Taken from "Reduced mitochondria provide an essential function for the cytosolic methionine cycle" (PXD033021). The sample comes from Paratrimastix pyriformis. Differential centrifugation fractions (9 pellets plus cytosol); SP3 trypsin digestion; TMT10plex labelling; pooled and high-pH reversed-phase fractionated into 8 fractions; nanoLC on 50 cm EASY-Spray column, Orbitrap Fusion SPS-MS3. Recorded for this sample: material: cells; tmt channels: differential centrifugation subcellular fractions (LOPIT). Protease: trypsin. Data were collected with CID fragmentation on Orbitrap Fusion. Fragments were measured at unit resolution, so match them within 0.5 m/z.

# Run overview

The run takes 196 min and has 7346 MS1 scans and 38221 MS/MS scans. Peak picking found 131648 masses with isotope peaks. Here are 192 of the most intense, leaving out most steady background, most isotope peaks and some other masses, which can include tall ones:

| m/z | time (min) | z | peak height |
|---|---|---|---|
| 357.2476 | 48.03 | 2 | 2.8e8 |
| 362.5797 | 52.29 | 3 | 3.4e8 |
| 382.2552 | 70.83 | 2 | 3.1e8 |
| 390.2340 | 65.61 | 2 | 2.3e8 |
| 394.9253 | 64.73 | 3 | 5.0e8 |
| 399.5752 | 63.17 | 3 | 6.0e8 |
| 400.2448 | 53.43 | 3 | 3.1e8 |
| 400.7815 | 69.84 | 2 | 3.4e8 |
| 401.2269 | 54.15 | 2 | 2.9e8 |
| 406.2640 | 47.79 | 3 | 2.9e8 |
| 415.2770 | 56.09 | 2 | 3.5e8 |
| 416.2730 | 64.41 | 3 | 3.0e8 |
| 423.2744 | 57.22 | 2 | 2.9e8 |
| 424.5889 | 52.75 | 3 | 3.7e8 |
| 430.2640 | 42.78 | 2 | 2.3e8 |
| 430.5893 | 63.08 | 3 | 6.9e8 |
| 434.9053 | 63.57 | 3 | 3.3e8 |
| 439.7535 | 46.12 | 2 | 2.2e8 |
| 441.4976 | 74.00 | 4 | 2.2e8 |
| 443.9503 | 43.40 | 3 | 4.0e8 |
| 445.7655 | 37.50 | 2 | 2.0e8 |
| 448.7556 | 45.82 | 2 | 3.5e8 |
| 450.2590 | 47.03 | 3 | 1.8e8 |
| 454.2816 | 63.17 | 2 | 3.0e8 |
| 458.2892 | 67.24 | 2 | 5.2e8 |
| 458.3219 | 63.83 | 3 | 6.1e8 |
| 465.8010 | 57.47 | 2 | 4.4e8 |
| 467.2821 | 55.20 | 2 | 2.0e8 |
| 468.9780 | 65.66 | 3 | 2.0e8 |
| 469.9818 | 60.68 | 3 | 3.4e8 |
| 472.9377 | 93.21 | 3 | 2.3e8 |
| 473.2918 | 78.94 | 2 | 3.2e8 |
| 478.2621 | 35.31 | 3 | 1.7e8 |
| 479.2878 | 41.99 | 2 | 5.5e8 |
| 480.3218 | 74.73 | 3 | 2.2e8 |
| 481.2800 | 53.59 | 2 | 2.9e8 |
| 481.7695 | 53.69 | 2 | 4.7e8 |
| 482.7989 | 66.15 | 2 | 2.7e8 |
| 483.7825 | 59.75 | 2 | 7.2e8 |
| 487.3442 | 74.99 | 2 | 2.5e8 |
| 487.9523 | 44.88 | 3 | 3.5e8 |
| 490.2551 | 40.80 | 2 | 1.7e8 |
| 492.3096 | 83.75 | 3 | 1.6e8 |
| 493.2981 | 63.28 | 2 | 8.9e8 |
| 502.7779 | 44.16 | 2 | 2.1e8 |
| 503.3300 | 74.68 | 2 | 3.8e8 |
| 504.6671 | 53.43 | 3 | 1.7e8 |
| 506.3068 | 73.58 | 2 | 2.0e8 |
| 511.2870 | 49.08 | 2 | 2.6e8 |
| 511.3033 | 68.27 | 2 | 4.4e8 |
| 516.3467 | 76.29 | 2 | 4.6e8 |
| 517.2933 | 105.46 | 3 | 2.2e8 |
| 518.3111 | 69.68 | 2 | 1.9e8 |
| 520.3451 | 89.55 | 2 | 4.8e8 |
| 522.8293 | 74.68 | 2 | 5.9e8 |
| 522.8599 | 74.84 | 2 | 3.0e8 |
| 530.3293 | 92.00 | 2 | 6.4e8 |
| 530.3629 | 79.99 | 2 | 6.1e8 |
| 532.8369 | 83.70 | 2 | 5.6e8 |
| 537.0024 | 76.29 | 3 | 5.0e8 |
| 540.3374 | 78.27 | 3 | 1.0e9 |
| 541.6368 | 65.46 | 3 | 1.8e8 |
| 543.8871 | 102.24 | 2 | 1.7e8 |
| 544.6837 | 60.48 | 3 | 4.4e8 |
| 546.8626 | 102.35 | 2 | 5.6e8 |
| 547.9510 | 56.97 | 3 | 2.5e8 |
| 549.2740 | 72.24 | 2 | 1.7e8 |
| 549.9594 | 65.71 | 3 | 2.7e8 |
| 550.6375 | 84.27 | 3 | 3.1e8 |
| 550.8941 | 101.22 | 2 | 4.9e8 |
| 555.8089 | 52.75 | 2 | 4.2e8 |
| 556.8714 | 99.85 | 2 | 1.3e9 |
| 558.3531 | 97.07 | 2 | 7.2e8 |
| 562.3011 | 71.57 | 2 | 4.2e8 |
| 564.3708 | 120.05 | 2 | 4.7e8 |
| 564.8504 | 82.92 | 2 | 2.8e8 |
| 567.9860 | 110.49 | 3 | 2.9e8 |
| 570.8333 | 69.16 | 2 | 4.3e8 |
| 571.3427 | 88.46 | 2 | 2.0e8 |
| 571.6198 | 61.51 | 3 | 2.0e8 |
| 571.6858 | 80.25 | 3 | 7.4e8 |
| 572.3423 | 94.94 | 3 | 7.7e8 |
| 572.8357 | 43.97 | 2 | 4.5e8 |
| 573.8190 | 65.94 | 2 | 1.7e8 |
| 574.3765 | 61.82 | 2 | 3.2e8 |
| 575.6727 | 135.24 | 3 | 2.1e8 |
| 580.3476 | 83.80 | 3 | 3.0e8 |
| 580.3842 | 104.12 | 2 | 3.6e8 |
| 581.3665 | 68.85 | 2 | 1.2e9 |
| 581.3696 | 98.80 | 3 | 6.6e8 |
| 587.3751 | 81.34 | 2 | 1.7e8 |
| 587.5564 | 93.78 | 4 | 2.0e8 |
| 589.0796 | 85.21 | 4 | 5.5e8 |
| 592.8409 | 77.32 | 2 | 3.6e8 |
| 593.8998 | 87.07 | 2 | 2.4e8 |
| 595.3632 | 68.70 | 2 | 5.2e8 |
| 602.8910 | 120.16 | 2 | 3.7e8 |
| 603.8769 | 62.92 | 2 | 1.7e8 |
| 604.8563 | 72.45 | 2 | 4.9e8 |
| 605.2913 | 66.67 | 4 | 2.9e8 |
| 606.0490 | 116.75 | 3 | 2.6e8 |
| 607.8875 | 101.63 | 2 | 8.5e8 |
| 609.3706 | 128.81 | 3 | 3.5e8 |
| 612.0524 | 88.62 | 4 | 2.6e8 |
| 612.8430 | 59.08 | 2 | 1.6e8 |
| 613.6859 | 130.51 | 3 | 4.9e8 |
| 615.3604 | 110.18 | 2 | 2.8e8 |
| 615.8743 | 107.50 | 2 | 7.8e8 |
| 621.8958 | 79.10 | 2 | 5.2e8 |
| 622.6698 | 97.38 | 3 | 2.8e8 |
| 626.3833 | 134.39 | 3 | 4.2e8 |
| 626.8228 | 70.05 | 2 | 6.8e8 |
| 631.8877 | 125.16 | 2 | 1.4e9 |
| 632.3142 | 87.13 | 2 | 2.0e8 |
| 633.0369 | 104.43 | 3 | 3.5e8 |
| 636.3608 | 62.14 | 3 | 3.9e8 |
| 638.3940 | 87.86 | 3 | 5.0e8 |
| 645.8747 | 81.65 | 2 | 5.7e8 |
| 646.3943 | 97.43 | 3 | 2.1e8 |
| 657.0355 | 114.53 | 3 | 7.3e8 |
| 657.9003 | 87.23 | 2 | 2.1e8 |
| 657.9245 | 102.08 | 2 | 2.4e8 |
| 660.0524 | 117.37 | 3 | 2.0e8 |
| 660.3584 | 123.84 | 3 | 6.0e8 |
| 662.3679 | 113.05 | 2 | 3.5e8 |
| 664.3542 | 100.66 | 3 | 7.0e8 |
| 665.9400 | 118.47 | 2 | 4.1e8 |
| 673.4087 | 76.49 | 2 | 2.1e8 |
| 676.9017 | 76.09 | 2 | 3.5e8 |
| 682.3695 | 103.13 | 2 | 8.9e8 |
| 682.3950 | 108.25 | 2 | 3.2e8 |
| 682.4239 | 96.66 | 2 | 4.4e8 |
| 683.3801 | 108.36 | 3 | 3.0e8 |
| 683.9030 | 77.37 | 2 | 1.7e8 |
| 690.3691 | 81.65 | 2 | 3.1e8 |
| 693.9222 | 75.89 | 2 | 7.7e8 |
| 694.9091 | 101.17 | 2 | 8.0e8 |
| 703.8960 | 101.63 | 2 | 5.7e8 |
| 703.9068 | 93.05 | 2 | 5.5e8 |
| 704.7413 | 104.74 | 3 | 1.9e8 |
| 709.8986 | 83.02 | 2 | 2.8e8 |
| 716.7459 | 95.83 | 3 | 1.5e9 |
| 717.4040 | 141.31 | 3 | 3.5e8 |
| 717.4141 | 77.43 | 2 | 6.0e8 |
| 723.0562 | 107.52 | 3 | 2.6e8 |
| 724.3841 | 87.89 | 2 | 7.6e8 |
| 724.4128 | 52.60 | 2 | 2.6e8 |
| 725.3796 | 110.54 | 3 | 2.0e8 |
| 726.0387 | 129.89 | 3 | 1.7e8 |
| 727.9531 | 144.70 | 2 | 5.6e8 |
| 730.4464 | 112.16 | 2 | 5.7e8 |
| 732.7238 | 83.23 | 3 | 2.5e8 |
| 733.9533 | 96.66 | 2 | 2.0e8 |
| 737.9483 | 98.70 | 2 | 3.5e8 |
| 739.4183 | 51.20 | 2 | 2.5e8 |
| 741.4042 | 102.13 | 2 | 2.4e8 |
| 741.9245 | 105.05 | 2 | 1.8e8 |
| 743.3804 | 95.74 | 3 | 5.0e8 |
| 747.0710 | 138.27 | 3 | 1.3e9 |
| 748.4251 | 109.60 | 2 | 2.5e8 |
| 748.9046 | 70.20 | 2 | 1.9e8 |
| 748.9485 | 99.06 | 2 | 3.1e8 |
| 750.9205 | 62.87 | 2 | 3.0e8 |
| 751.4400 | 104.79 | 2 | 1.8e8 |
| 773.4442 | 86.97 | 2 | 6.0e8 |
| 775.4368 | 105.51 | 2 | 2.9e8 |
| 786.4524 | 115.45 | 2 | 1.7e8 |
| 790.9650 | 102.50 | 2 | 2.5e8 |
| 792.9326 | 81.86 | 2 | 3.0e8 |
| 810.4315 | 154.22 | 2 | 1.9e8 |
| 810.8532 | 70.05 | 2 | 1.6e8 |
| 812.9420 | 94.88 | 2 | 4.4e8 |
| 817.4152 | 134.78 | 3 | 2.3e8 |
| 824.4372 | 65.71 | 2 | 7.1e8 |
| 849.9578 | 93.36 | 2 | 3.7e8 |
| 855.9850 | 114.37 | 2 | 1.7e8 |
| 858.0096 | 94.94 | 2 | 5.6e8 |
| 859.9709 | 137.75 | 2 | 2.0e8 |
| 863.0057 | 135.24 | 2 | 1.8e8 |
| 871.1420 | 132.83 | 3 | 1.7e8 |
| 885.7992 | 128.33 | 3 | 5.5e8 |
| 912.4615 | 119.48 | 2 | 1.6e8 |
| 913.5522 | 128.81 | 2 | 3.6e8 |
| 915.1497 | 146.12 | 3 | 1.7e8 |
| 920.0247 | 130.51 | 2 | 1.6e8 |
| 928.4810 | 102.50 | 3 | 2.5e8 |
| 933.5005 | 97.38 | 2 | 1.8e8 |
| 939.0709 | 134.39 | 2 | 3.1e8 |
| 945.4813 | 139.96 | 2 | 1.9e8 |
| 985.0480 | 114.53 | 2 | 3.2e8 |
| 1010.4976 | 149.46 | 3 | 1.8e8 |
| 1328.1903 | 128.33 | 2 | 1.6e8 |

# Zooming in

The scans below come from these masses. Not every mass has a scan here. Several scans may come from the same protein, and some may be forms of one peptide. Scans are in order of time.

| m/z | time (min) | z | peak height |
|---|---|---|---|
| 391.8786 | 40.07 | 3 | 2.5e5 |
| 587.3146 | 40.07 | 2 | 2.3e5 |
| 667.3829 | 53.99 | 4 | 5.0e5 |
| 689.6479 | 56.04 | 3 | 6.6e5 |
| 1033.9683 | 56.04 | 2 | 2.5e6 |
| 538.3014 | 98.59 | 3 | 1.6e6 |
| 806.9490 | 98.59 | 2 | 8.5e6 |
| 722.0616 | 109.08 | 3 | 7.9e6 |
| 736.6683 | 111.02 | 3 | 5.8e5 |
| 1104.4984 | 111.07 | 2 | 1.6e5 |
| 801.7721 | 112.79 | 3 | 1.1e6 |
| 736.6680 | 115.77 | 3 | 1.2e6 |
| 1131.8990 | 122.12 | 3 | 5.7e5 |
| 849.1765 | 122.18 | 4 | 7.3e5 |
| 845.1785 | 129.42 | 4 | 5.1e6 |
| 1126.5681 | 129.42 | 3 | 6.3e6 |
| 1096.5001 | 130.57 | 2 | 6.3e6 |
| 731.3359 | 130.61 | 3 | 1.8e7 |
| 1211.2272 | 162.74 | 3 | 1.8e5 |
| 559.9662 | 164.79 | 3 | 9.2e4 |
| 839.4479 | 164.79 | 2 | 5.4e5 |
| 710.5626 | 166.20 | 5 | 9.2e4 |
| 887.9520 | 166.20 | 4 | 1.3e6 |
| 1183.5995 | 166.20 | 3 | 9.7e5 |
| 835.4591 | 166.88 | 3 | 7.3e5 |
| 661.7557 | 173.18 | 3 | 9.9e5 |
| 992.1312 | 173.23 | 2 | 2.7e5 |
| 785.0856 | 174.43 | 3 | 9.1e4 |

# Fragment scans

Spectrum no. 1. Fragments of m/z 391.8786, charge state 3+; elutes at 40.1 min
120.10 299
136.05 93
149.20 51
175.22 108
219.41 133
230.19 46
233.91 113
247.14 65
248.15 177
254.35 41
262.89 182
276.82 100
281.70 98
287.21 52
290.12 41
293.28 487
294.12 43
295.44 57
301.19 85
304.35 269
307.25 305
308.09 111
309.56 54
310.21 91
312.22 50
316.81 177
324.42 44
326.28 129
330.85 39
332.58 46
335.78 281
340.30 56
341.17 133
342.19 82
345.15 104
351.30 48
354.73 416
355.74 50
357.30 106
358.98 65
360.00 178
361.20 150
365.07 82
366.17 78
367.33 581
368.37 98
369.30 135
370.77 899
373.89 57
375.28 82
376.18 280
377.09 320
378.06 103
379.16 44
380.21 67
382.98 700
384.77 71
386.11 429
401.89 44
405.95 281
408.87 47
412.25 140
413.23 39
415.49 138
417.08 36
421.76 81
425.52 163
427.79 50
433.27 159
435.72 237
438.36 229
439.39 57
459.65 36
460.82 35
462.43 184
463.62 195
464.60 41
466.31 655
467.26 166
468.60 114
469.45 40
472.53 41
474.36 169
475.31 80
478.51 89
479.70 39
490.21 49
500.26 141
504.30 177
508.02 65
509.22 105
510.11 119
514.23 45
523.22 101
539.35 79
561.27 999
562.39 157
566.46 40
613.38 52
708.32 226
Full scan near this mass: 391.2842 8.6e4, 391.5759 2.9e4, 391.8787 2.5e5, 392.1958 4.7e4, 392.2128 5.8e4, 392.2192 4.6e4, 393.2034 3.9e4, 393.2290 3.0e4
What each peak is: y1 +R = 175.22, y3 +EE = 433.27, y4 +A = 504.30, y5 +G = 561.27, y6 +F = 708.32, y6 2+ = 354.73, b1 +[TMT6plex]-H = 367.33, b2 +V = 466.31, b2 2+ = 233.91, b3 +F = 613.38, b3 2+ = 307.25, b4 2+ +G = 335.78, b6 2+ +AE = 435.72, b7 2+ +E = 500.26, y2-NH3 = 287.21, a2 = 438.36, prec-H2O 3+ = 386.11, imm. F = 120.10, b1 iso1 = 368.37, b2 iso1 = 467.26, y5 iso1 = 562.39
Putative peptide: [TMT6plex]-HVFGAEER
Probability: 99%
Other contenders: none found

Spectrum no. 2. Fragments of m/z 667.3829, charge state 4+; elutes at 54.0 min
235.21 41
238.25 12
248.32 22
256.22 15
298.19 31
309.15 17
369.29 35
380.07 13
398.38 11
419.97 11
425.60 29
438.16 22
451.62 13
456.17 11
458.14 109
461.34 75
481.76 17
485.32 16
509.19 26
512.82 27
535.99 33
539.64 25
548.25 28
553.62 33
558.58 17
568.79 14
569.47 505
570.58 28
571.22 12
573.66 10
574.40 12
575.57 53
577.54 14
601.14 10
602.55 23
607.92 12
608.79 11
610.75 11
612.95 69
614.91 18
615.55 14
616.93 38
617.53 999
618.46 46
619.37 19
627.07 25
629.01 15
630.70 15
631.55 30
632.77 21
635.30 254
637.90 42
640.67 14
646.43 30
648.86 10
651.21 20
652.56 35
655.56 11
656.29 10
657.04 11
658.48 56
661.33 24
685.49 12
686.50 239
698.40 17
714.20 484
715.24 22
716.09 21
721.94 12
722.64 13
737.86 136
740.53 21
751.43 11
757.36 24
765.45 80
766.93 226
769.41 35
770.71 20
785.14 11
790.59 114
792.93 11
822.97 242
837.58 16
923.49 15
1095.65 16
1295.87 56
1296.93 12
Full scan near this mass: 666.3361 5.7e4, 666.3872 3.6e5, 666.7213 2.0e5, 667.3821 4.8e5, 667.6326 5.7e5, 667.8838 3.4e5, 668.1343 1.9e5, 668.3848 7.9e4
What each peak is: none made
Putative peptide: none found

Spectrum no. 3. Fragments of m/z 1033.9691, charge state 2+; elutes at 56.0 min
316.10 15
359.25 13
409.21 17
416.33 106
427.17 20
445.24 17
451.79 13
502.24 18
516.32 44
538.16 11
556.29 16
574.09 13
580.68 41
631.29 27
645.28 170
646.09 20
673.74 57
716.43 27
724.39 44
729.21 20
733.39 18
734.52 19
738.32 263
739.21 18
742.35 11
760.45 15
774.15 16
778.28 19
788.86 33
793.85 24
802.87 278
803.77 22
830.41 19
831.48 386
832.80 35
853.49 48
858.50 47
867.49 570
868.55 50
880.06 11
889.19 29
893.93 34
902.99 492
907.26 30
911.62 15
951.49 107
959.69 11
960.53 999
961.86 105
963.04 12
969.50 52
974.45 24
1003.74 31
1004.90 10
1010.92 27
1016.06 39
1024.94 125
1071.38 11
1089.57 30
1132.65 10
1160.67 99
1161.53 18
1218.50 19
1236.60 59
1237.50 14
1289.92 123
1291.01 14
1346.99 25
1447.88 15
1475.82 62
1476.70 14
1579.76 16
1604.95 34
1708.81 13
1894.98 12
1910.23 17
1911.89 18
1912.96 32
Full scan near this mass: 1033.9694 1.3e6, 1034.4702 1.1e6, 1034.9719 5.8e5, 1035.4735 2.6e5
What each peak is: y8 = 907.26, y11 +AEE = 1236.60, b2 +[TMT6plex]-EK[TMT6plex] = 716.43, b3 +D = 831.48, b6 +AEE = 1160.67, b7 +E = 1289.92, b7 2+ = 645.28, b8 +G = 1346.99, b9 +E = 1475.82, b9 2+ = 738.32, b10 +E = 1604.95, b10 2+ = 802.87, b11 2+ +E = 867.49, b13 2+ +AD = 960.53, b13-H2O 2+ = 951.49, a5 = 1003.74, b12 2+ or b4 = 902.99, prec-H2O 2+ = 1024.94, b6 iso1 = 1161.53, y11 iso1 = 1237.50, b7 iso1 = 1291.01, b9 iso1 = 1476.70
Putative peptide: [TMT6plex]-EK[TMT6plex]DAEEEGEEEADE
Probability: 99%
Other contenders: none found

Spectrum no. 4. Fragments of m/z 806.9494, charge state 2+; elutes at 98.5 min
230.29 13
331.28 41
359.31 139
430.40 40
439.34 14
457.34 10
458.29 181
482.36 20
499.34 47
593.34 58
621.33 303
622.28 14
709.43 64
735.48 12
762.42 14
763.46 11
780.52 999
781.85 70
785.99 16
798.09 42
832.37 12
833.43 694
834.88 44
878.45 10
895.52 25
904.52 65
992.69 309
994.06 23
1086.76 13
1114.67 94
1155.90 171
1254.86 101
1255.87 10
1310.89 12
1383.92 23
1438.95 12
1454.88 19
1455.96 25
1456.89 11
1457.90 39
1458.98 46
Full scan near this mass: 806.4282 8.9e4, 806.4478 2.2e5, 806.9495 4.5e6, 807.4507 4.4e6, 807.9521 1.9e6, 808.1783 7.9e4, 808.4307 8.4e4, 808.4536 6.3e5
What each peak is: y5 = 499.34, y7 +PI = 709.43, y8 +A = 780.52, y9 +D = 895.52, y10 +P = 992.69, y11 +Y = 1155.90, y12 +V = 1254.86, b1 +[TMT6plex]-E = 359.31, b2 +V = 458.29, b3 +Y = 621.33, b5 +PD = 833.43, b6 +A = 904.52, b8 +PI = 1114.67, a1 = 331.28, a2 = 430.40, a3 = 593.34, prec-H2O 2+ = 798.09, b3 iso1 = 622.28, y12 iso1 = 1255.87
Putative peptide: [TMT6plex]-EVYPDAPIPVAGR
Probability: 99%
Other contenders: none found

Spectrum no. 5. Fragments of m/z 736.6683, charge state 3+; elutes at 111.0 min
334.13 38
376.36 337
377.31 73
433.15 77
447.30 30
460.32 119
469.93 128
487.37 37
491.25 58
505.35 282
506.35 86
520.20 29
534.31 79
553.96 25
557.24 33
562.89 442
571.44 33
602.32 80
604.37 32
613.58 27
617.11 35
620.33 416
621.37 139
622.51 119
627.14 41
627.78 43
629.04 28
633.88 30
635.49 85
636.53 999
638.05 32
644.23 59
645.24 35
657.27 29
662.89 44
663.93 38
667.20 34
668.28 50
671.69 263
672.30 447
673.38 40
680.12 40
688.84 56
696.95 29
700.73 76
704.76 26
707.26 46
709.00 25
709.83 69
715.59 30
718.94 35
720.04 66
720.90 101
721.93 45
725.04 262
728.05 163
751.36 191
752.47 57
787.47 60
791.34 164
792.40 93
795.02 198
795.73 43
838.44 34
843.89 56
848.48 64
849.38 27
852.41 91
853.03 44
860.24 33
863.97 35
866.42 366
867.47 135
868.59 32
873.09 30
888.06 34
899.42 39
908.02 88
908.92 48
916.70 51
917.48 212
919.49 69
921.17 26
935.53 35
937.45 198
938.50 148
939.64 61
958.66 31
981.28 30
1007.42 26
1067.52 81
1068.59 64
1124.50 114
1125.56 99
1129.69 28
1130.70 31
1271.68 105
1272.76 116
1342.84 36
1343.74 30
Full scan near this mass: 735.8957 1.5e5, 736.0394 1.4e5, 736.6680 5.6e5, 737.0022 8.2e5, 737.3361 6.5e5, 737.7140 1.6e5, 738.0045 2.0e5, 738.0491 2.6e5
What each peak is: y1 +K[TMT6plex] = 376.36, y2 +E = 505.35, y3 +D = 620.33, y4 +M = 751.36, y5 +D = 866.42, y6 +A = 937.45, y8 2+ +GF = 571.44, b2 +[TMT6plex]-DD = 460.32, b3 +P = 557.24, b4 +S = 644.23, b5 +F = 791.34, b7 +M[Oxidation]E = 1067.52, b8 +G = 1124.50, b8 2+ = 562.89, b9 +F = 1271.68, b9 2+ = 636.53, b10 2+ +A = 671.69, b12 2+ +DM = 795.02, b13 2+ +D = 852.41, y2-H2O = 487.37, y3-H2O = 602.32, y6-H2O = 919.49, b14-H2O 2+ = 908.02, y1 iso1 = 377.31, y2 iso1 = 506.35, y3 iso1 = 621.37, y4 iso1 = 752.47, b5 iso1 = 792.40, y5 iso1 = 867.47, b7 iso1 = 1068.59, b8 iso1 = 1125.56
Putative peptide: [TMT6plex]-DDPSFM[Oxidation]EGFADMDEK[TMT6plex]
Probability: 99%
Other contenders: none found

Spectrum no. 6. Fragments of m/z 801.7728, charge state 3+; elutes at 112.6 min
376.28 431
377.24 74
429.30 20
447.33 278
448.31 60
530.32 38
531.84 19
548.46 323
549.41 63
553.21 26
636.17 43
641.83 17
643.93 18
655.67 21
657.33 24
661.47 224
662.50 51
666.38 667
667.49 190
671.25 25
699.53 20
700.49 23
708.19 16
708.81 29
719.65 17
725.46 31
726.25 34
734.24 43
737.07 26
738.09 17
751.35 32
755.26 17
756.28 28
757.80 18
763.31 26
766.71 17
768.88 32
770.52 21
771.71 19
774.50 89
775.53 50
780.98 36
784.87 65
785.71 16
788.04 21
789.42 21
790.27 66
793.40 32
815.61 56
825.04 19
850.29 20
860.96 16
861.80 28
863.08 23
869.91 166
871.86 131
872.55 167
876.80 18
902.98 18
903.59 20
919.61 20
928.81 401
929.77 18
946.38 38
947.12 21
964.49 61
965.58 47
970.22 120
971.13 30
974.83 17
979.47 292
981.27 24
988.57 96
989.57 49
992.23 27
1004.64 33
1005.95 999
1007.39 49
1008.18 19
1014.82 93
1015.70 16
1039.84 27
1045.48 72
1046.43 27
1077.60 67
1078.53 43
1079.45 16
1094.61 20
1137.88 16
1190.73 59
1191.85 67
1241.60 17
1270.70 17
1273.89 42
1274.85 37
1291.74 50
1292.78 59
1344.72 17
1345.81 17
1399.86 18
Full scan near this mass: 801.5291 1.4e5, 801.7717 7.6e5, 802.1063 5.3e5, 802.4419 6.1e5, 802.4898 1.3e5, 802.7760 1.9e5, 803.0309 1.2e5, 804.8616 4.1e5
What each peak is: y1 +K[TMT6plex] = 376.28, y2 +A = 447.33, y3 +T = 548.46, y4 +I = 661.47, y5 +I = 774.50, y6 +E = 903.59, y7 +T = 1004.64, y15 2+ = 869.91, b2 +[TMT6plex]-C[Carbamidomethyl]Y = 553.21, b3 +L = 666.38, b6 +PPQ = 988.57, b7 +G = 1045.48, b10 +PGA = 1270.70, b14 2+ = 871.86, b15 2+ +I = 928.81, b16 2+ +T = 979.47, b17 2+ +A = 1014.82, y2-H2O = 429.30, y3-H2O = 530.32, b16-H2O 2+ = 970.22, y1 iso1 = 377.24, y2 iso1 = 448.31, y3 iso1 = 549.41, y4 iso1 = 662.50, b3 iso1 = 667.49, y5 iso1 = 775.53, b6 iso1 = 989.57, b7 iso1 = 1046.43
Putative peptide: [TMT6plex]-C[Carbamidomethyl]YLPPQGPGAETEIITAK[TMT6plex]
Probability: 99%
Other contenders: none found

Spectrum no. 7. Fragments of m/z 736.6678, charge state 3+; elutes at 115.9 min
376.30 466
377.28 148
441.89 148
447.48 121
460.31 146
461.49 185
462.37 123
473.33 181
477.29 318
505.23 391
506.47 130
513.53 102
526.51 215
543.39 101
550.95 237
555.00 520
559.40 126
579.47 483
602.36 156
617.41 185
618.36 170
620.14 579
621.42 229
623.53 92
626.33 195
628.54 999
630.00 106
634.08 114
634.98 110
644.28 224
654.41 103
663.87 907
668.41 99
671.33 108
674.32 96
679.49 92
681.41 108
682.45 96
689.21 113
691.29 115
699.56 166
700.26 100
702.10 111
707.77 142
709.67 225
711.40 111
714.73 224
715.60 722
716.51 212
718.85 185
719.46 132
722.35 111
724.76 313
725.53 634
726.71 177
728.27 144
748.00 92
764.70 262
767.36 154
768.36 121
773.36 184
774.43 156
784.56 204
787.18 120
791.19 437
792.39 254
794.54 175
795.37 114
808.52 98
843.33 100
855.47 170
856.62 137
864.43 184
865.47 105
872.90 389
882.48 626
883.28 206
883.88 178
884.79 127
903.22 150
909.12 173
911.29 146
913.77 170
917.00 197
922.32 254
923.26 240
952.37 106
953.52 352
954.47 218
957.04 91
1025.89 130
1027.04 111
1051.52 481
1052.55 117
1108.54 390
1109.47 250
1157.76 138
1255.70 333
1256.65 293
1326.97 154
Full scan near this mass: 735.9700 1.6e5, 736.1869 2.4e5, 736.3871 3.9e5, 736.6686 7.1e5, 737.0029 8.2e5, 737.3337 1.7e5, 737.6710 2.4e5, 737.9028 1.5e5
The same precursor as scan 5, but 5 min later. A modification may sit on another residue here, which would move the fragments between the two sites. The peaks in common include scan 5's b2, b5, y1, y2 and y3.
What each peak is: y1 +K[TMT6plex] = 376.30, y2 +E = 505.23, y3 +D = 620.14, y4 +M[Oxidation] = 767.36, y5 +D = 882.48, y6 +A = 953.52, y6 2+ = 477.29, y7 2+ +F = 550.95, y8 2+ +G = 579.47, y10 2+ +ME = 709.67, b2 +[TMT6plex]-DD = 460.31, b5 +PSF = 791.19, b6 +M = 922.32, b7 +E = 1051.52, b7 2+ = 526.51, b8 +G = 1108.54, b8 2+ = 555.00, b9 +F = 1255.70, b9 2+ = 628.54, b10 2+ +A = 663.87, b14 2+ = 917.00, b4-H2O = 626.33, b5-H2O = 773.36, b4 or y9 2+ = 644.28, y1 iso1 = 377.28, b5 iso1 = 792.39, y6 iso1 = 954.47, b7 iso1 = 1052.55, b8 iso1 = 1109.47, b9 iso1 = 1256.65
Putative peptide: [TMT6plex]-DDPSFMEGFADM[Oxidation]DEK[TMT6plex]
Probability: 99%
Other contenders: none found

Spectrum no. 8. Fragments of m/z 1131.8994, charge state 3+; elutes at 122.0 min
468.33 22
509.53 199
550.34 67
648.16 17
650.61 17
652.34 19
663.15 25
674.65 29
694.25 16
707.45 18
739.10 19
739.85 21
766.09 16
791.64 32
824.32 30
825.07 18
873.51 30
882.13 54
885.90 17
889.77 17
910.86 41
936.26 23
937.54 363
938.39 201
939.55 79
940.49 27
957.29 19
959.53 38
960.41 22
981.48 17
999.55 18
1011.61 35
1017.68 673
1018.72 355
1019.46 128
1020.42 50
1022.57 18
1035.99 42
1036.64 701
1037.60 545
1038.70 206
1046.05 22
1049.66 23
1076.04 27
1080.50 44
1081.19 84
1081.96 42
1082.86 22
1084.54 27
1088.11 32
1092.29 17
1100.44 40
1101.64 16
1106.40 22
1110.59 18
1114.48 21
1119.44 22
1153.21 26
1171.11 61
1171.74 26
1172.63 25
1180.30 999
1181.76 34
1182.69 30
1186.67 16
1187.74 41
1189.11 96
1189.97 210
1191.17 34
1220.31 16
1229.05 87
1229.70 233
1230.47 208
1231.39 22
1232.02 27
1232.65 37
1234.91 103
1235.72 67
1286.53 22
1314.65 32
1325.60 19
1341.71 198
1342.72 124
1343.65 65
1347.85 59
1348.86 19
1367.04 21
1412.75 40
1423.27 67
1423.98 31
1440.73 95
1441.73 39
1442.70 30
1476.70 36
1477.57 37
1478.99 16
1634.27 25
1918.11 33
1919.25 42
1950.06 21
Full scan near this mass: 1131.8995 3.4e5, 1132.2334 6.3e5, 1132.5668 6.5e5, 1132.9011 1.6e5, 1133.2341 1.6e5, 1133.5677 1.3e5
What each peak is: y3 +SSK[TMT6plex] = 550.34, y5 +QL = 791.64, y7 +PE = 1017.68, y7 2+ = 509.53, y9 +GI = 1187.74, y10 +C[Carbamidomethyl] = 1347.85, y11 +E = 1476.70, y18 2+ = 1080.50, b7 = 937.54, b8 +V = 1036.64, b10 +PT = 1234.91, b17 = 1918.11, b17 2+ = 959.53, b21 2+ = 1189.11, y21 2+ or b22-H2O 2+ = 1229.05, b7 iso1 = 938.39, y7 iso1 = 1018.72, b8 iso1 = 1037.60, b10 iso1 = 1235.72, y10 iso1 = 1348.86, y11 iso1 = 1477.57, b17 iso1 = 1919.25
Putative peptide: [TMT6plex]-SM[Oxidation]STTAIVPTPDGEDAVEC[Carbamidomethyl]GIPEQLSSK[TMT6plex]
Probability: 90%
Other contenders: none found

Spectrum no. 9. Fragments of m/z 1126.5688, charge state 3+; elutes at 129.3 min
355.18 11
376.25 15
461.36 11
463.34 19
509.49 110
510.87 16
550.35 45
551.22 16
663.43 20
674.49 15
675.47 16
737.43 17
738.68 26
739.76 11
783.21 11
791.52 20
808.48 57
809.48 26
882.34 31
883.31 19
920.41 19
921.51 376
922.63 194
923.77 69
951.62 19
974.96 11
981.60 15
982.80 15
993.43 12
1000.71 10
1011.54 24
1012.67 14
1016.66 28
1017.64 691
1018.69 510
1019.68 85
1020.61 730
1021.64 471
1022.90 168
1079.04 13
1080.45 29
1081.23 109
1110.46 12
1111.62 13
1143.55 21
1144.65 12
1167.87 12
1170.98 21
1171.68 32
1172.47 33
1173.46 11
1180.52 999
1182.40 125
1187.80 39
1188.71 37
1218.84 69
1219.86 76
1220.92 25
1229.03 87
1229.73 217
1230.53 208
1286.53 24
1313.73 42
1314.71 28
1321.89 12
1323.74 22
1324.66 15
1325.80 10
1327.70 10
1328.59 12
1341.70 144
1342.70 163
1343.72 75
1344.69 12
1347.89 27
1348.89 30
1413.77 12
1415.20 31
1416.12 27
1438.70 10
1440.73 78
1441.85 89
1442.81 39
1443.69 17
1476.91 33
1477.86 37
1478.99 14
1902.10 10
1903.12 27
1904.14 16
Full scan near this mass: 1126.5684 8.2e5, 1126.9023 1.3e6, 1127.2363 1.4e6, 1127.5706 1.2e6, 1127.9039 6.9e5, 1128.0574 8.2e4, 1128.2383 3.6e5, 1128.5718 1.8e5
Compared with scan 8, the neutral mass is about 15.99 Da lighter. Shared peaks include that scan's y3, y7, y7 2+, y9, y10, y11 and y18 2+. Moved by the same mass: scan 8's b7 to 921.51, b8 to 1020.61, b10 to 1218.84.
What each peak is: y3 +SSK[TMT6plex] = 550.35, y7 = 1017.64, y7 2+ = 509.49, y9 +GI = 1187.80, y10 +C[Carbamidomethyl] = 1347.89, y11 +E = 1476.91, y18 2+ = 1080.45, y21 2+ +VPT = 1229.03, b6 = 808.48, b7 +I = 921.51, b8 +V = 1020.61, b10 +PT = 1218.84, y17-H2O 2+ = 1022.90, y3 iso1 = 551.22, b6 iso1 = 809.48, b7 iso1 = 922.63, y7 iso1 = 1018.69, b8 iso1 = 1021.64, y11 iso1 = 1477.86
Putative peptide: [TMT6plex]-SMSTTAIVPTPDGEDAVEC[Carbamidomethyl]GIPEQLSSK[TMT6plex]
Probability: 99%
Other contenders: none found

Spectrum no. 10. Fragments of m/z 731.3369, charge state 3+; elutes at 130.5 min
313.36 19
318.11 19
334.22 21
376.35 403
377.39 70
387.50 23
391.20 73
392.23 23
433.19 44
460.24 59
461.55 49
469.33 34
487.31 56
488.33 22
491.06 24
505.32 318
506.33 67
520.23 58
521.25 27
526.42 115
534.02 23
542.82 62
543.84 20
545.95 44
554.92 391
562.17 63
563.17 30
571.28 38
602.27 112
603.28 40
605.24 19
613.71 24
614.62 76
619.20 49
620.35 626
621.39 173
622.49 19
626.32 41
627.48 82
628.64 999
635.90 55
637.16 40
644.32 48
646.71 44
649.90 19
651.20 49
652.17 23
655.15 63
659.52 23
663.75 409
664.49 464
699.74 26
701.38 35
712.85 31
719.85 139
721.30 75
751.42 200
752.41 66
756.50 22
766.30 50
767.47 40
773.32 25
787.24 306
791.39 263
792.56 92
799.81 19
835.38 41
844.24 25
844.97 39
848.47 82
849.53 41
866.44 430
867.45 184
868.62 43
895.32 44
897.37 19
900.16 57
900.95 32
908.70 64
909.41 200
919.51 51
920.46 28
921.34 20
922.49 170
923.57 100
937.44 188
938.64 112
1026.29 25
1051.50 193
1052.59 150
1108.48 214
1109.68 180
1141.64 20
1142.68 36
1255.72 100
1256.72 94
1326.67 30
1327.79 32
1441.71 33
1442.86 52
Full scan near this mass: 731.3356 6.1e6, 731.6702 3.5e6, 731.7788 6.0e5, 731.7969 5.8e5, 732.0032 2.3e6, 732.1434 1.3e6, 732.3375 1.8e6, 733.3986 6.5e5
Compared with scan 7, the neutral mass is about 15.99 Da lighter. The peaks in common include scan 7's b8, b8 2+, b9, b9 2+, b10 2+, y1, y2 and y3. Shifted by that mass, divided by the ion's charge: that scan's y4 to 751.42, y5 to 866.44, y6 to 937.44, y7 2+ to 542.82, y8 2+ to 571.28.
What each peak is: y1 +K[TMT6plex] = 376.35, y2 +E = 505.32, y3 +D = 620.35, y4 +M = 751.42, y5 +D = 866.44, y6 +A = 937.44, y7 2+ +F = 542.82, y8 +G = 1141.64, y8 2+ = 571.28, y9 2+ +E = 635.90, y10 2+ +M = 701.38, b2 +[TMT6plex]-DD = 460.24, b4 +PS = 644.32, b5 +F = 791.39, b6 +M = 922.49, b7 +E = 1051.50, b7 2+ = 526.42, b8 +G = 1108.48, b8 2+ = 554.92, b9 +F = 1255.72, b9 2+ = 628.64, b10 +A = 1326.67, b10 2+ = 663.75, b11 +D = 1441.71, b11 2+ = 721.30, b12 2+ +M = 787.24, y2-H2O = 487.31, y3-H2O = 602.27, y5-H2O = 848.47, y6-H2O = 919.51, b4-H2O = 626.32, y1 iso1 = 377.39, y2 iso1 = 506.33, y3-H2O iso1 = 603.28, y3 iso1 = 621.39, y4 iso1 = 752.41, b5 iso1 = 792.56, y5-H2O iso1 = 849.53, y5 iso1 = 867.45, b6 iso1 = 923.57, y6 iso1 = 938.64, b7 iso1 = 1052.59, b8 iso1 = 1109.68, b9 iso1 = 1256.72
Putative peptide: [TMT6plex]-DDPSFMEGFADMDEK[TMT6plex]
Probability: 99%
Other contenders: none found

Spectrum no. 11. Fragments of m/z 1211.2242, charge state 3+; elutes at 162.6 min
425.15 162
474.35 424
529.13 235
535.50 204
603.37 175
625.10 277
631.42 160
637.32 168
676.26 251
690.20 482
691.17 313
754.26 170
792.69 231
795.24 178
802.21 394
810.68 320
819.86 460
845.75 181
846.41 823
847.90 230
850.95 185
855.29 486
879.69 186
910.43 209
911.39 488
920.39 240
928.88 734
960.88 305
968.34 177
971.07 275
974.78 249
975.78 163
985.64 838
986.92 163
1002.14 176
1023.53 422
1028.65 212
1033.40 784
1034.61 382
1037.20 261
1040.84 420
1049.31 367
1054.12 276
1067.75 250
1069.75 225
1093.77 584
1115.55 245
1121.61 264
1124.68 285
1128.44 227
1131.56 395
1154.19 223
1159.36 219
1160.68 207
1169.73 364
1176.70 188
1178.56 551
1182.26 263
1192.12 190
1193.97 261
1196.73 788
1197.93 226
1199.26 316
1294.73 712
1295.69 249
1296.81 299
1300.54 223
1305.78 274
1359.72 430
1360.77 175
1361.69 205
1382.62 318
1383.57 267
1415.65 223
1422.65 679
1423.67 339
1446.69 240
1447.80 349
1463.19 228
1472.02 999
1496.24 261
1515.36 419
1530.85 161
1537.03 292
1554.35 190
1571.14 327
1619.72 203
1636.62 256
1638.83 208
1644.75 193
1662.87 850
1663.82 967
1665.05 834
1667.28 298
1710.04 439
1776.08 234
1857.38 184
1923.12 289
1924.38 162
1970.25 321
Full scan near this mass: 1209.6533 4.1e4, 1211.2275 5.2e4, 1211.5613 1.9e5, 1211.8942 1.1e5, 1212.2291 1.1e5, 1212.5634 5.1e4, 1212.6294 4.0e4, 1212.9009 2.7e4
What each peak is: y4 = 474.35, y5 +E = 603.37, y6 +S = 690.20, y9 +DDL = 1033.40, y10 +Y = 1196.73, y11 +Y = 1359.72, y12 +S = 1446.69, y14 +DT = 1662.87, y16 +FI = 1923.12, y20 2+ = 1169.73, y24 2+ = 1361.69, b3 +[TMT6plex]-YED = 637.32, b6 +SAD = 910.43, b7 +L = 1023.53, b8 +T = 1124.68, b10 +GL = 1294.73, b11 +Q = 1422.65, b13 +DT = 1638.83, b14 +A = 1710.04, b15 2+ +F = 928.88, b16 2+ +I = 985.64, b18 2+ +DT = 1093.77, b21 2+ +SYY = 1300.54, b24 2+ +DDL = 1472.02, b25 2+ +S = 1515.36, y14-H2O = 1644.75, y15-H2O 2+ = 879.69, y10 iso1 = 1197.93, b10 iso1 = 1295.69, y11 iso1 = 1360.77, b11 iso1 = 1423.67, y14 iso1 = 1663.82
Putative peptide: [TMT6plex]-YEDSADLTGLQDTAFIDTSYYDDLSEGLER
Probability: 99%
Other contenders: none found

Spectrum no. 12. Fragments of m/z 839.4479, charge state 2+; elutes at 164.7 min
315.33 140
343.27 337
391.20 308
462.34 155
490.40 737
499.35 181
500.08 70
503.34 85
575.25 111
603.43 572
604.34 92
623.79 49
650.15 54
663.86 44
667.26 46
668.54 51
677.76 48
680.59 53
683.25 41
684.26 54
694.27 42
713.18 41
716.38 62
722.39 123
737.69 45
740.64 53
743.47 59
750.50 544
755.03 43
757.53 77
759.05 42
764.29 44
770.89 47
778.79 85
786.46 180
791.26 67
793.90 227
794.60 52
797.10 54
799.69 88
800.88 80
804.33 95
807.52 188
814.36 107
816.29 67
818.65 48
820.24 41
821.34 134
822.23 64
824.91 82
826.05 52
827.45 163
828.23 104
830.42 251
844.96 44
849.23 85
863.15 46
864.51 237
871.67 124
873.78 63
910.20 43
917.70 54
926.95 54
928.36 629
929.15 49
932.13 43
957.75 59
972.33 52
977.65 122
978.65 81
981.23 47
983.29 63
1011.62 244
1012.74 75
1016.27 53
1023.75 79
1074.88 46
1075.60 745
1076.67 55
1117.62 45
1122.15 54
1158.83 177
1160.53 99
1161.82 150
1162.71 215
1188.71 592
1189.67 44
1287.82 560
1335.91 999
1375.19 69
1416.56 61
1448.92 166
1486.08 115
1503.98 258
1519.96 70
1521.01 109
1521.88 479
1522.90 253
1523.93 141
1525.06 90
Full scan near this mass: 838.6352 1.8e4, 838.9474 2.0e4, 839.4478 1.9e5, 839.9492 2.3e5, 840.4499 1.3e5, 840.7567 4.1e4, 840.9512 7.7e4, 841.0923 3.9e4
What each peak is: y3 +SER = 391.20, y5 +FE = 667.26, y6 +F = 814.36, y8 +GG = 928.36, y9 +F = 1075.60, y10 +L = 1188.71, y11 +F = 1335.91, y11 2+ = 668.54, b1 +[TMT6plex]-L = 343.27, b2 +F = 490.40, b3 +L = 603.43, b4 +F = 750.50, b5 +G = 807.52, b6 +G = 864.51, b7 +F = 1011.62, b8 +F = 1158.83, b9 +E = 1287.82, a1 = 315.33, a2 = 462.34, prec-H2O 2+ = 830.42, b3 iso1 = 604.34, b7 iso1 = 1012.74, y9 iso1 = 1076.67, y10 iso1 = 1189.67
Putative peptide: [TMT6plex]-LFLFGGFFESER
Probability: 99%
Other contenders: none found

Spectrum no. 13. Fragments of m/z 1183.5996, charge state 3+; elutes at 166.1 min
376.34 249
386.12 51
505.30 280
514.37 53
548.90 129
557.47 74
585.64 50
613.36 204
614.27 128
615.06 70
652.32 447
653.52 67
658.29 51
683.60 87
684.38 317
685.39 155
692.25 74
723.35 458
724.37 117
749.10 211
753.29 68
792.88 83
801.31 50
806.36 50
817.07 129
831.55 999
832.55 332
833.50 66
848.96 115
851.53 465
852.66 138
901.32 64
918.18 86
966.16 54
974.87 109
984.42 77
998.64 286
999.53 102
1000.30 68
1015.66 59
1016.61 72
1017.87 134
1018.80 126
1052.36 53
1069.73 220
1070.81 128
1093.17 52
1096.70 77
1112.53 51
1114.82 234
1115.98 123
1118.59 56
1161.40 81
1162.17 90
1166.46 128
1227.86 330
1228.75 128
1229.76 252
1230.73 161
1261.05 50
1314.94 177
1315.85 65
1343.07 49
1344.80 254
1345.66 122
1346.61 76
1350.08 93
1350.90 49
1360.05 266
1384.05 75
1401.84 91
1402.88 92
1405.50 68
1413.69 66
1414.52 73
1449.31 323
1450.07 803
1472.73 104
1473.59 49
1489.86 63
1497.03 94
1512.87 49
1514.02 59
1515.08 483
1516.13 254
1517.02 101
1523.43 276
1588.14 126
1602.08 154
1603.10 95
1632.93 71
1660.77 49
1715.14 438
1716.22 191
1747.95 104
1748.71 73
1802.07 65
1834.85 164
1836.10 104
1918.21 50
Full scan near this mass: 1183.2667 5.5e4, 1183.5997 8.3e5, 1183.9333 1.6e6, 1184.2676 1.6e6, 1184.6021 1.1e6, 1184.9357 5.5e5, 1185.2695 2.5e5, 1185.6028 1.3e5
What each peak is: y1 +K[TMT6plex] = 376.34, y2 +E = 505.30, y3 +F = 652.32, y4 +A = 723.35, y5 +Q = 851.53, y6 +F = 998.64, y7 +A = 1069.73, y8 +C[Carbamidomethyl] = 1229.76, y9 +D = 1344.80, y10 +Q = 1472.73, y11 +C[Carbamidomethyl] = 1632.93, y11 2+ = 817.07, y12 +D = 1747.95, y13 +S = 1834.85, y13 2+ = 918.18, y14 2+ +L = 974.87, y15 2+ +S = 1017.87, y22 2+ = 1360.05, b3 +[TMT6plex]-GVQ = 514.37, b4 +V = 613.36, b5 +A = 684.38, b6 +F = 831.55, b8 +PS = 1015.66, b9 +V = 1114.82, b10 +I = 1227.86, b11 +S = 1314.94, b12 +S = 1401.84, b13 +I = 1515.08, b14 +S = 1602.08, b15 +L = 1715.14, b16 +S = 1802.07, b23 2+ = 1350.08, b24 2+ +Q = 1413.69, b25 2+ +A = 1449.31, b9-H2O = 1096.70, b13-H2O = 1497.03, b26-H2O 2+ = 1514.02, y3 iso1 = 653.52, b5 iso1 = 685.39, y4 iso1 = 724.37, b6 iso1 = 832.55, y5 iso1 = 852.66, y6 iso1 = 999.53, y7 iso1 = 1070.81, b9 iso1 = 1115.98, b10 iso1 = 1228.75, y8 iso1 = 1230.73, b11 iso1 = 1315.85, y9 iso1 = 1345.66, b12 iso1 = 1402.88, y10 iso1 = 1473.59, b13 iso1 = 1516.13, b14 iso1 = 1603.10, b15 iso1 = 1716.22
Putative peptide: [TMT6plex]-GVQVAFPSVISSISLSDC[Carbamidomethyl]QDC[Carbamidomethyl]AFQAFEK[TMT6plex]
Probability: 99%
Other contenders: none found

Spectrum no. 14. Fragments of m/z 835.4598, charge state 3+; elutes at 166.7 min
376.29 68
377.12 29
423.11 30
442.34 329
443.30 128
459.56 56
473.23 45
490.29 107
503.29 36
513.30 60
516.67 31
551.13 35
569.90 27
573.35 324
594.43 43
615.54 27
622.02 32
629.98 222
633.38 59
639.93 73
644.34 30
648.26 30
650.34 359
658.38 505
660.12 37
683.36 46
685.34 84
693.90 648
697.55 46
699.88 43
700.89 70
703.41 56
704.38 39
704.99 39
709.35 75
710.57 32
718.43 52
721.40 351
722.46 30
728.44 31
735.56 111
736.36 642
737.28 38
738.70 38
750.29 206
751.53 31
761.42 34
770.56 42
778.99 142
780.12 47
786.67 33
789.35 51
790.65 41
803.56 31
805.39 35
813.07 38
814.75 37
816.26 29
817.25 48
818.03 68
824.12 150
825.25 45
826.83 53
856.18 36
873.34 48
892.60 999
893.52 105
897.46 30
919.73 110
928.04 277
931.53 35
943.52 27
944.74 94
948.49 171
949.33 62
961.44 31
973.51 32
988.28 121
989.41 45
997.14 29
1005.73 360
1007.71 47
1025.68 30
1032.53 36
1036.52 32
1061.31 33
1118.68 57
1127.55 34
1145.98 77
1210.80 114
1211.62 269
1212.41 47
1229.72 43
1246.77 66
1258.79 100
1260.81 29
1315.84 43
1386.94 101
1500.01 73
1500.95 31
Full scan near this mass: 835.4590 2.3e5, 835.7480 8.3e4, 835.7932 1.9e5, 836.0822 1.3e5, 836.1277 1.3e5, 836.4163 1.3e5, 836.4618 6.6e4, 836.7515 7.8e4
What each peak is: y1 +K[TMT6plex] = 376.29, y3 +C[Carbamidomethyl]N = 650.34, y4 +A = 721.40, y6 +NL = 948.49, y7 +G = 1005.73, y8 +L = 1118.68, y10 +GA = 1246.77, y16 2+ = 943.52, b4 = 718.43, b5 +A = 789.35, b7 +EN = 1032.53, b8 2+ +L = 573.35, b9 +L = 1258.79, b9 2+ = 629.98, b10 +G = 1315.84, b10 2+ = 658.38, b11 +A = 1386.94, b11 2+ = 693.90, b12 2+ +L = 750.29, b13 2+ +G = 778.99, b15 2+ +NL = 892.60, b16 2+ +A = 928.04, y3-NH3 = 633.38, y4-H2O = 703.41, y6-NH3 = 931.53, y2 or b2 = 490.29, b11-H2O 2+ or b11-NH3 2+ = 685.34, y4 iso1 = 722.46, y6 iso1 = 949.33
Putative peptide: [TMT6plex]-YPEVAENLLGALGNLAC[Carbamidomethyl]NK[TMT6plex]
Probability: 99%
Other contenders: none found

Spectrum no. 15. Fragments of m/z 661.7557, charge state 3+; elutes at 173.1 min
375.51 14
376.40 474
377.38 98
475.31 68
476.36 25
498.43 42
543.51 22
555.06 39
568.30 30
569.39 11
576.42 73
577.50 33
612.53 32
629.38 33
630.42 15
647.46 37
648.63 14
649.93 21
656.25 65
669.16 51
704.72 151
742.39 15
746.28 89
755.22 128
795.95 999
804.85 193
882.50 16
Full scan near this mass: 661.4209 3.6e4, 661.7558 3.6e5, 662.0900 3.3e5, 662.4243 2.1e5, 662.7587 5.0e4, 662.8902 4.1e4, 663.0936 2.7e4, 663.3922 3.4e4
What each peak is: y1 +K[TMT6plex] = 376.40, y2 +V = 475.31, y3 +T = 576.42, y4 +A = 647.46, b3 +[TMT6plex]-SIL = 543.51, b7 2+ = 498.43, b8 2+ +L = 555.06, b9 2+ +D = 612.53, b10 2+ +L = 669.16, b11 2+ +A = 704.72, b12 2+ +T = 755.22, b13 2+ +V = 804.85, y4-H2O = 629.38, b12-H2O 2+ = 746.28, b13-H2O 2+ = 795.95, y1 iso1 = 377.38, y2 iso1 = 476.36, y3 iso1 = 577.50, y4-H2O iso1 = 630.42, y4 iso1 = 648.63
Putative peptide: [TMT6plex]-SILLPELLDLATVK[TMT6plex]
Probability: 99%
Other contenders: none found

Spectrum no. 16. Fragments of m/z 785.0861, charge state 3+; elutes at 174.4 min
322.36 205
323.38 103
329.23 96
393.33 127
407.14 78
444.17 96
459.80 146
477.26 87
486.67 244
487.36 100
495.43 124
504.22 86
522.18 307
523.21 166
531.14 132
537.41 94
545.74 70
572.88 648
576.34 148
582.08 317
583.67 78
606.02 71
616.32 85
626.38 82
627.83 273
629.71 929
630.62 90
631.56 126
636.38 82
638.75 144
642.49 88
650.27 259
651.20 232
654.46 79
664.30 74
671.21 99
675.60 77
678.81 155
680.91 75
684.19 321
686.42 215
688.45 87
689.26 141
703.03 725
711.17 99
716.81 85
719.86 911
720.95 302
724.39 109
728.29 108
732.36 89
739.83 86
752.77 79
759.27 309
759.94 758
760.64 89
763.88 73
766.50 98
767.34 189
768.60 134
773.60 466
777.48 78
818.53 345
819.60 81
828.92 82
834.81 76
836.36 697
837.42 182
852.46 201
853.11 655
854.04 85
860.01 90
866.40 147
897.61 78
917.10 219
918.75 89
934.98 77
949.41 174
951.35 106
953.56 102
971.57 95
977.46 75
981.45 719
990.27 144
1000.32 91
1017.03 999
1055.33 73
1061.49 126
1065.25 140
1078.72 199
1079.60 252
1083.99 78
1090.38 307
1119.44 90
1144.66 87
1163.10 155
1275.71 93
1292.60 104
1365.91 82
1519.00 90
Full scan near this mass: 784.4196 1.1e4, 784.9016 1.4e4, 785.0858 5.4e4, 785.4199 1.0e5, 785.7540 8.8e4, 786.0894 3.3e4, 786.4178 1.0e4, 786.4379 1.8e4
What each peak is: y3 +AFR = 393.33, y4 +E = 522.18, y5 +Q = 650.27, y6 +W = 836.36, y7 +L = 949.41, y10 +TLE = 1292.60, y13 2+ +TAA = 768.60, y16 2+ +QLE = 953.56, b3 +[TMT6plex]-FAQ = 576.34, b4 +L = 689.26, b5 +E = 818.53, b9 2+ = 582.08, b10 +L = 1275.71, b11 2+ +E = 703.03, b12 2+ +L = 759.27, b13 2+ +W = 852.46, b15 2+ +QE = 981.45, b16 2+ +A = 1017.03, b17 2+ +F = 1090.38, y4-H2O = 504.22, b9-H2O 2+ = 572.88, b8 or y8-NH3 = 1061.49, b5 iso1 = 819.60, y6 iso1 = 837.42
Putative peptide: [TMT6plex]-FAQLETAATLELWQEAFR
Probability: 99%
Other contenders: none found

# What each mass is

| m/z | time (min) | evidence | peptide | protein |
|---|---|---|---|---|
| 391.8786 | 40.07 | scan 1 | [TMT6plex]-HVFGAEER | Uncharacterized protein (A0ABQ8UPH4) |
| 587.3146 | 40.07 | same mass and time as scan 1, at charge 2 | [TMT6plex]-HVFGAEER | Uncharacterized protein (A0ABQ8UPH4) |
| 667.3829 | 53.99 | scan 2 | unknown | - |
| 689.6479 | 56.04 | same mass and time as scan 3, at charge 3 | [TMT6plex]-EK[TMT6plex]DAEEEGEEEADE | Poly polymerase and DNA-ligase zn-finger region family protein (A0ABQ8UUZ7) |
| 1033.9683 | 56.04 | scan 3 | [TMT6plex]-EK[TMT6plex]DAEEEGEEEADE | Poly polymerase and DNA-ligase zn-finger region family protein (A0ABQ8UUZ7) |
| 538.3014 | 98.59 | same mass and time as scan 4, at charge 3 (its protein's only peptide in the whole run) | [TMT6plex]-EVYPDAPIPVAGR | BRCT domain-containing protein (A0ABQ8UT53) (rests on one peptide) |
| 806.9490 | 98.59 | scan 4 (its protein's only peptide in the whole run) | [TMT6plex]-EVYPDAPIPVAGR | BRCT domain-containing protein (A0ABQ8UT53) (rests on one peptide) |
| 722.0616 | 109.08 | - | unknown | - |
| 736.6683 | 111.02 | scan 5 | [TMT6plex]-DDPSFM[Oxidation]EGFADMDEK[TMT6plex] | Poly polymerase and DNA-ligase zn-finger region family protein (A0ABQ8UUZ7) |
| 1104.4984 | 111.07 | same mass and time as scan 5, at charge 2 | [TMT6plex]-DDPSFM[Oxidation]EGFADMDEK[TMT6plex] | Poly polymerase and DNA-ligase zn-finger region family protein (A0ABQ8UUZ7) |
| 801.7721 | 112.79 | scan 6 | [TMT6plex]-C[Carbamidomethyl]YLPPQGPGAETEIITAK[TMT6plex] | Adenylyl cyclase-associated protein (A0ABQ8UH99) |
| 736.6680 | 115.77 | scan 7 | [TMT6plex]-DDPSFMEGFADM[Oxidation]DEK[TMT6plex] | Poly polymerase and DNA-ligase zn-finger region family protein (A0ABQ8UUZ7) |
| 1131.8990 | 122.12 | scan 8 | [TMT6plex]-SM[Oxidation]STTAIVPTPDGEDAVEC[Carbamidomethyl]GIPEQLSSK[TMT6plex] | Adenylyl cyclase-associated protein (A0ABQ8UH99) |
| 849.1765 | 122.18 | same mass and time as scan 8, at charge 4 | [TMT6plex]-SM[Oxidation]STTAIVPTPDGEDAVEC[Carbamidomethyl]GIPEQLSSK[TMT6plex] | Adenylyl cyclase-associated protein (A0ABQ8UH99) |
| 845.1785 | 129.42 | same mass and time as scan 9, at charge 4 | [TMT6plex]-SMSTTAIVPTPDGEDAVEC[Carbamidomethyl]GIPEQLSSK[TMT6plex] | Adenylyl cyclase-associated protein (A0ABQ8UH99) |
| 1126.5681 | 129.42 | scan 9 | [TMT6plex]-SMSTTAIVPTPDGEDAVEC[Carbamidomethyl]GIPEQLSSK[TMT6plex] | Adenylyl cyclase-associated protein (A0ABQ8UH99) |
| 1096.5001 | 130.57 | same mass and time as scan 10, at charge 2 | [TMT6plex]-DDPSFMEGFADMDEK[TMT6plex] | Poly polymerase and DNA-ligase zn-finger region family protein (A0ABQ8UUZ7) |
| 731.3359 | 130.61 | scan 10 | [TMT6plex]-DDPSFMEGFADMDEK[TMT6plex] | Poly polymerase and DNA-ligase zn-finger region family protein (A0ABQ8UUZ7) |
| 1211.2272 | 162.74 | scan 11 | [TMT6plex]-YEDSADLTGLQDTAFIDTSYYDDLSEGLER | Uncharacterized protein (A0ABQ8UPH4) |
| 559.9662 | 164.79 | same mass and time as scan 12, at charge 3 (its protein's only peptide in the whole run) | [TMT6plex]-LFLFGGFFESER | Kelch repeat protein (A0ABQ8U7T7) (rests on one peptide) |
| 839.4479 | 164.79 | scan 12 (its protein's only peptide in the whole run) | [TMT6plex]-LFLFGGFFESER | Kelch repeat protein (A0ABQ8U7T7) (rests on one peptide) |
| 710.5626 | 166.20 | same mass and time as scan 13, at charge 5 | [TMT6plex]-GVQVAFPSVISSISLSDC[Carbamidomethyl]QDC[Carbamidomethyl]AFQAFEK[TMT6plex] | Adenylyl cyclase-associated protein (A0ABQ8UH99) |
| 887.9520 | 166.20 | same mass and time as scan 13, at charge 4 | [TMT6plex]-GVQVAFPSVISSISLSDC[Carbamidomethyl]QDC[Carbamidomethyl]AFQAFEK[TMT6plex] | Adenylyl cyclase-associated protein (A0ABQ8UH99) |
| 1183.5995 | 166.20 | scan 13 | [TMT6plex]-GVQVAFPSVISSISLSDC[Carbamidomethyl]QDC[Carbamidomethyl]AFQAFEK[TMT6plex] | Adenylyl cyclase-associated protein (A0ABQ8UH99) |
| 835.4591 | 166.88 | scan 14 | [TMT6plex]-YPEVAENLLGALGNLAC[Carbamidomethyl]NK[TMT6plex] | Protein kinase domain-containing protein (A0ABQ8UJD5) |
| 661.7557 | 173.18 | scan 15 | [TMT6plex]-SILLPELLDLATVK[TMT6plex] | Protein kinase domain-containing protein (A0ABQ8UJD5) |
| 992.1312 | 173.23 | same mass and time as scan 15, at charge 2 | [TMT6plex]-SILLPELLDLATVK[TMT6plex] | Protein kinase domain-containing protein (A0ABQ8UJD5) |
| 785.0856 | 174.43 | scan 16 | [TMT6plex]-FAQLETAATLELWQEAFR | Uncharacterized protein (A0ABQ8UPH4) |

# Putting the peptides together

- Scans 1, 11 and 16: 3 peptides of Uncharacterized protein (PAPYR_4018, A0ABQ8UPH4). These scans cover residues 30-47, 2035-2064 and 2185-2192 of its 2268 residues.
- Scans 3, 5, 7 and 10: 2 peptides of Poly polymerase and DNA-ligase zn-finger region family protein (PAPYR_144, A0ABQ8UUZ7). These scans cover residues 59-73 and 247-260 of its 260 residues.
- Scans 6, 8, 9 and 13: 3 peptides of Adenylyl cyclase-associated protein (PAPYR_7821, A0ABQ8UH99). These scans cover residues 40-67 and 81-126 of its 140 residues.
- Scans 14 and 15: 2 peptides of Protein kinase domain-containing protein (PAPYR_4618, A0ABQ8UJD5). These scans cover residues 3427-3440 and 3700-3718 of its 3958 residues.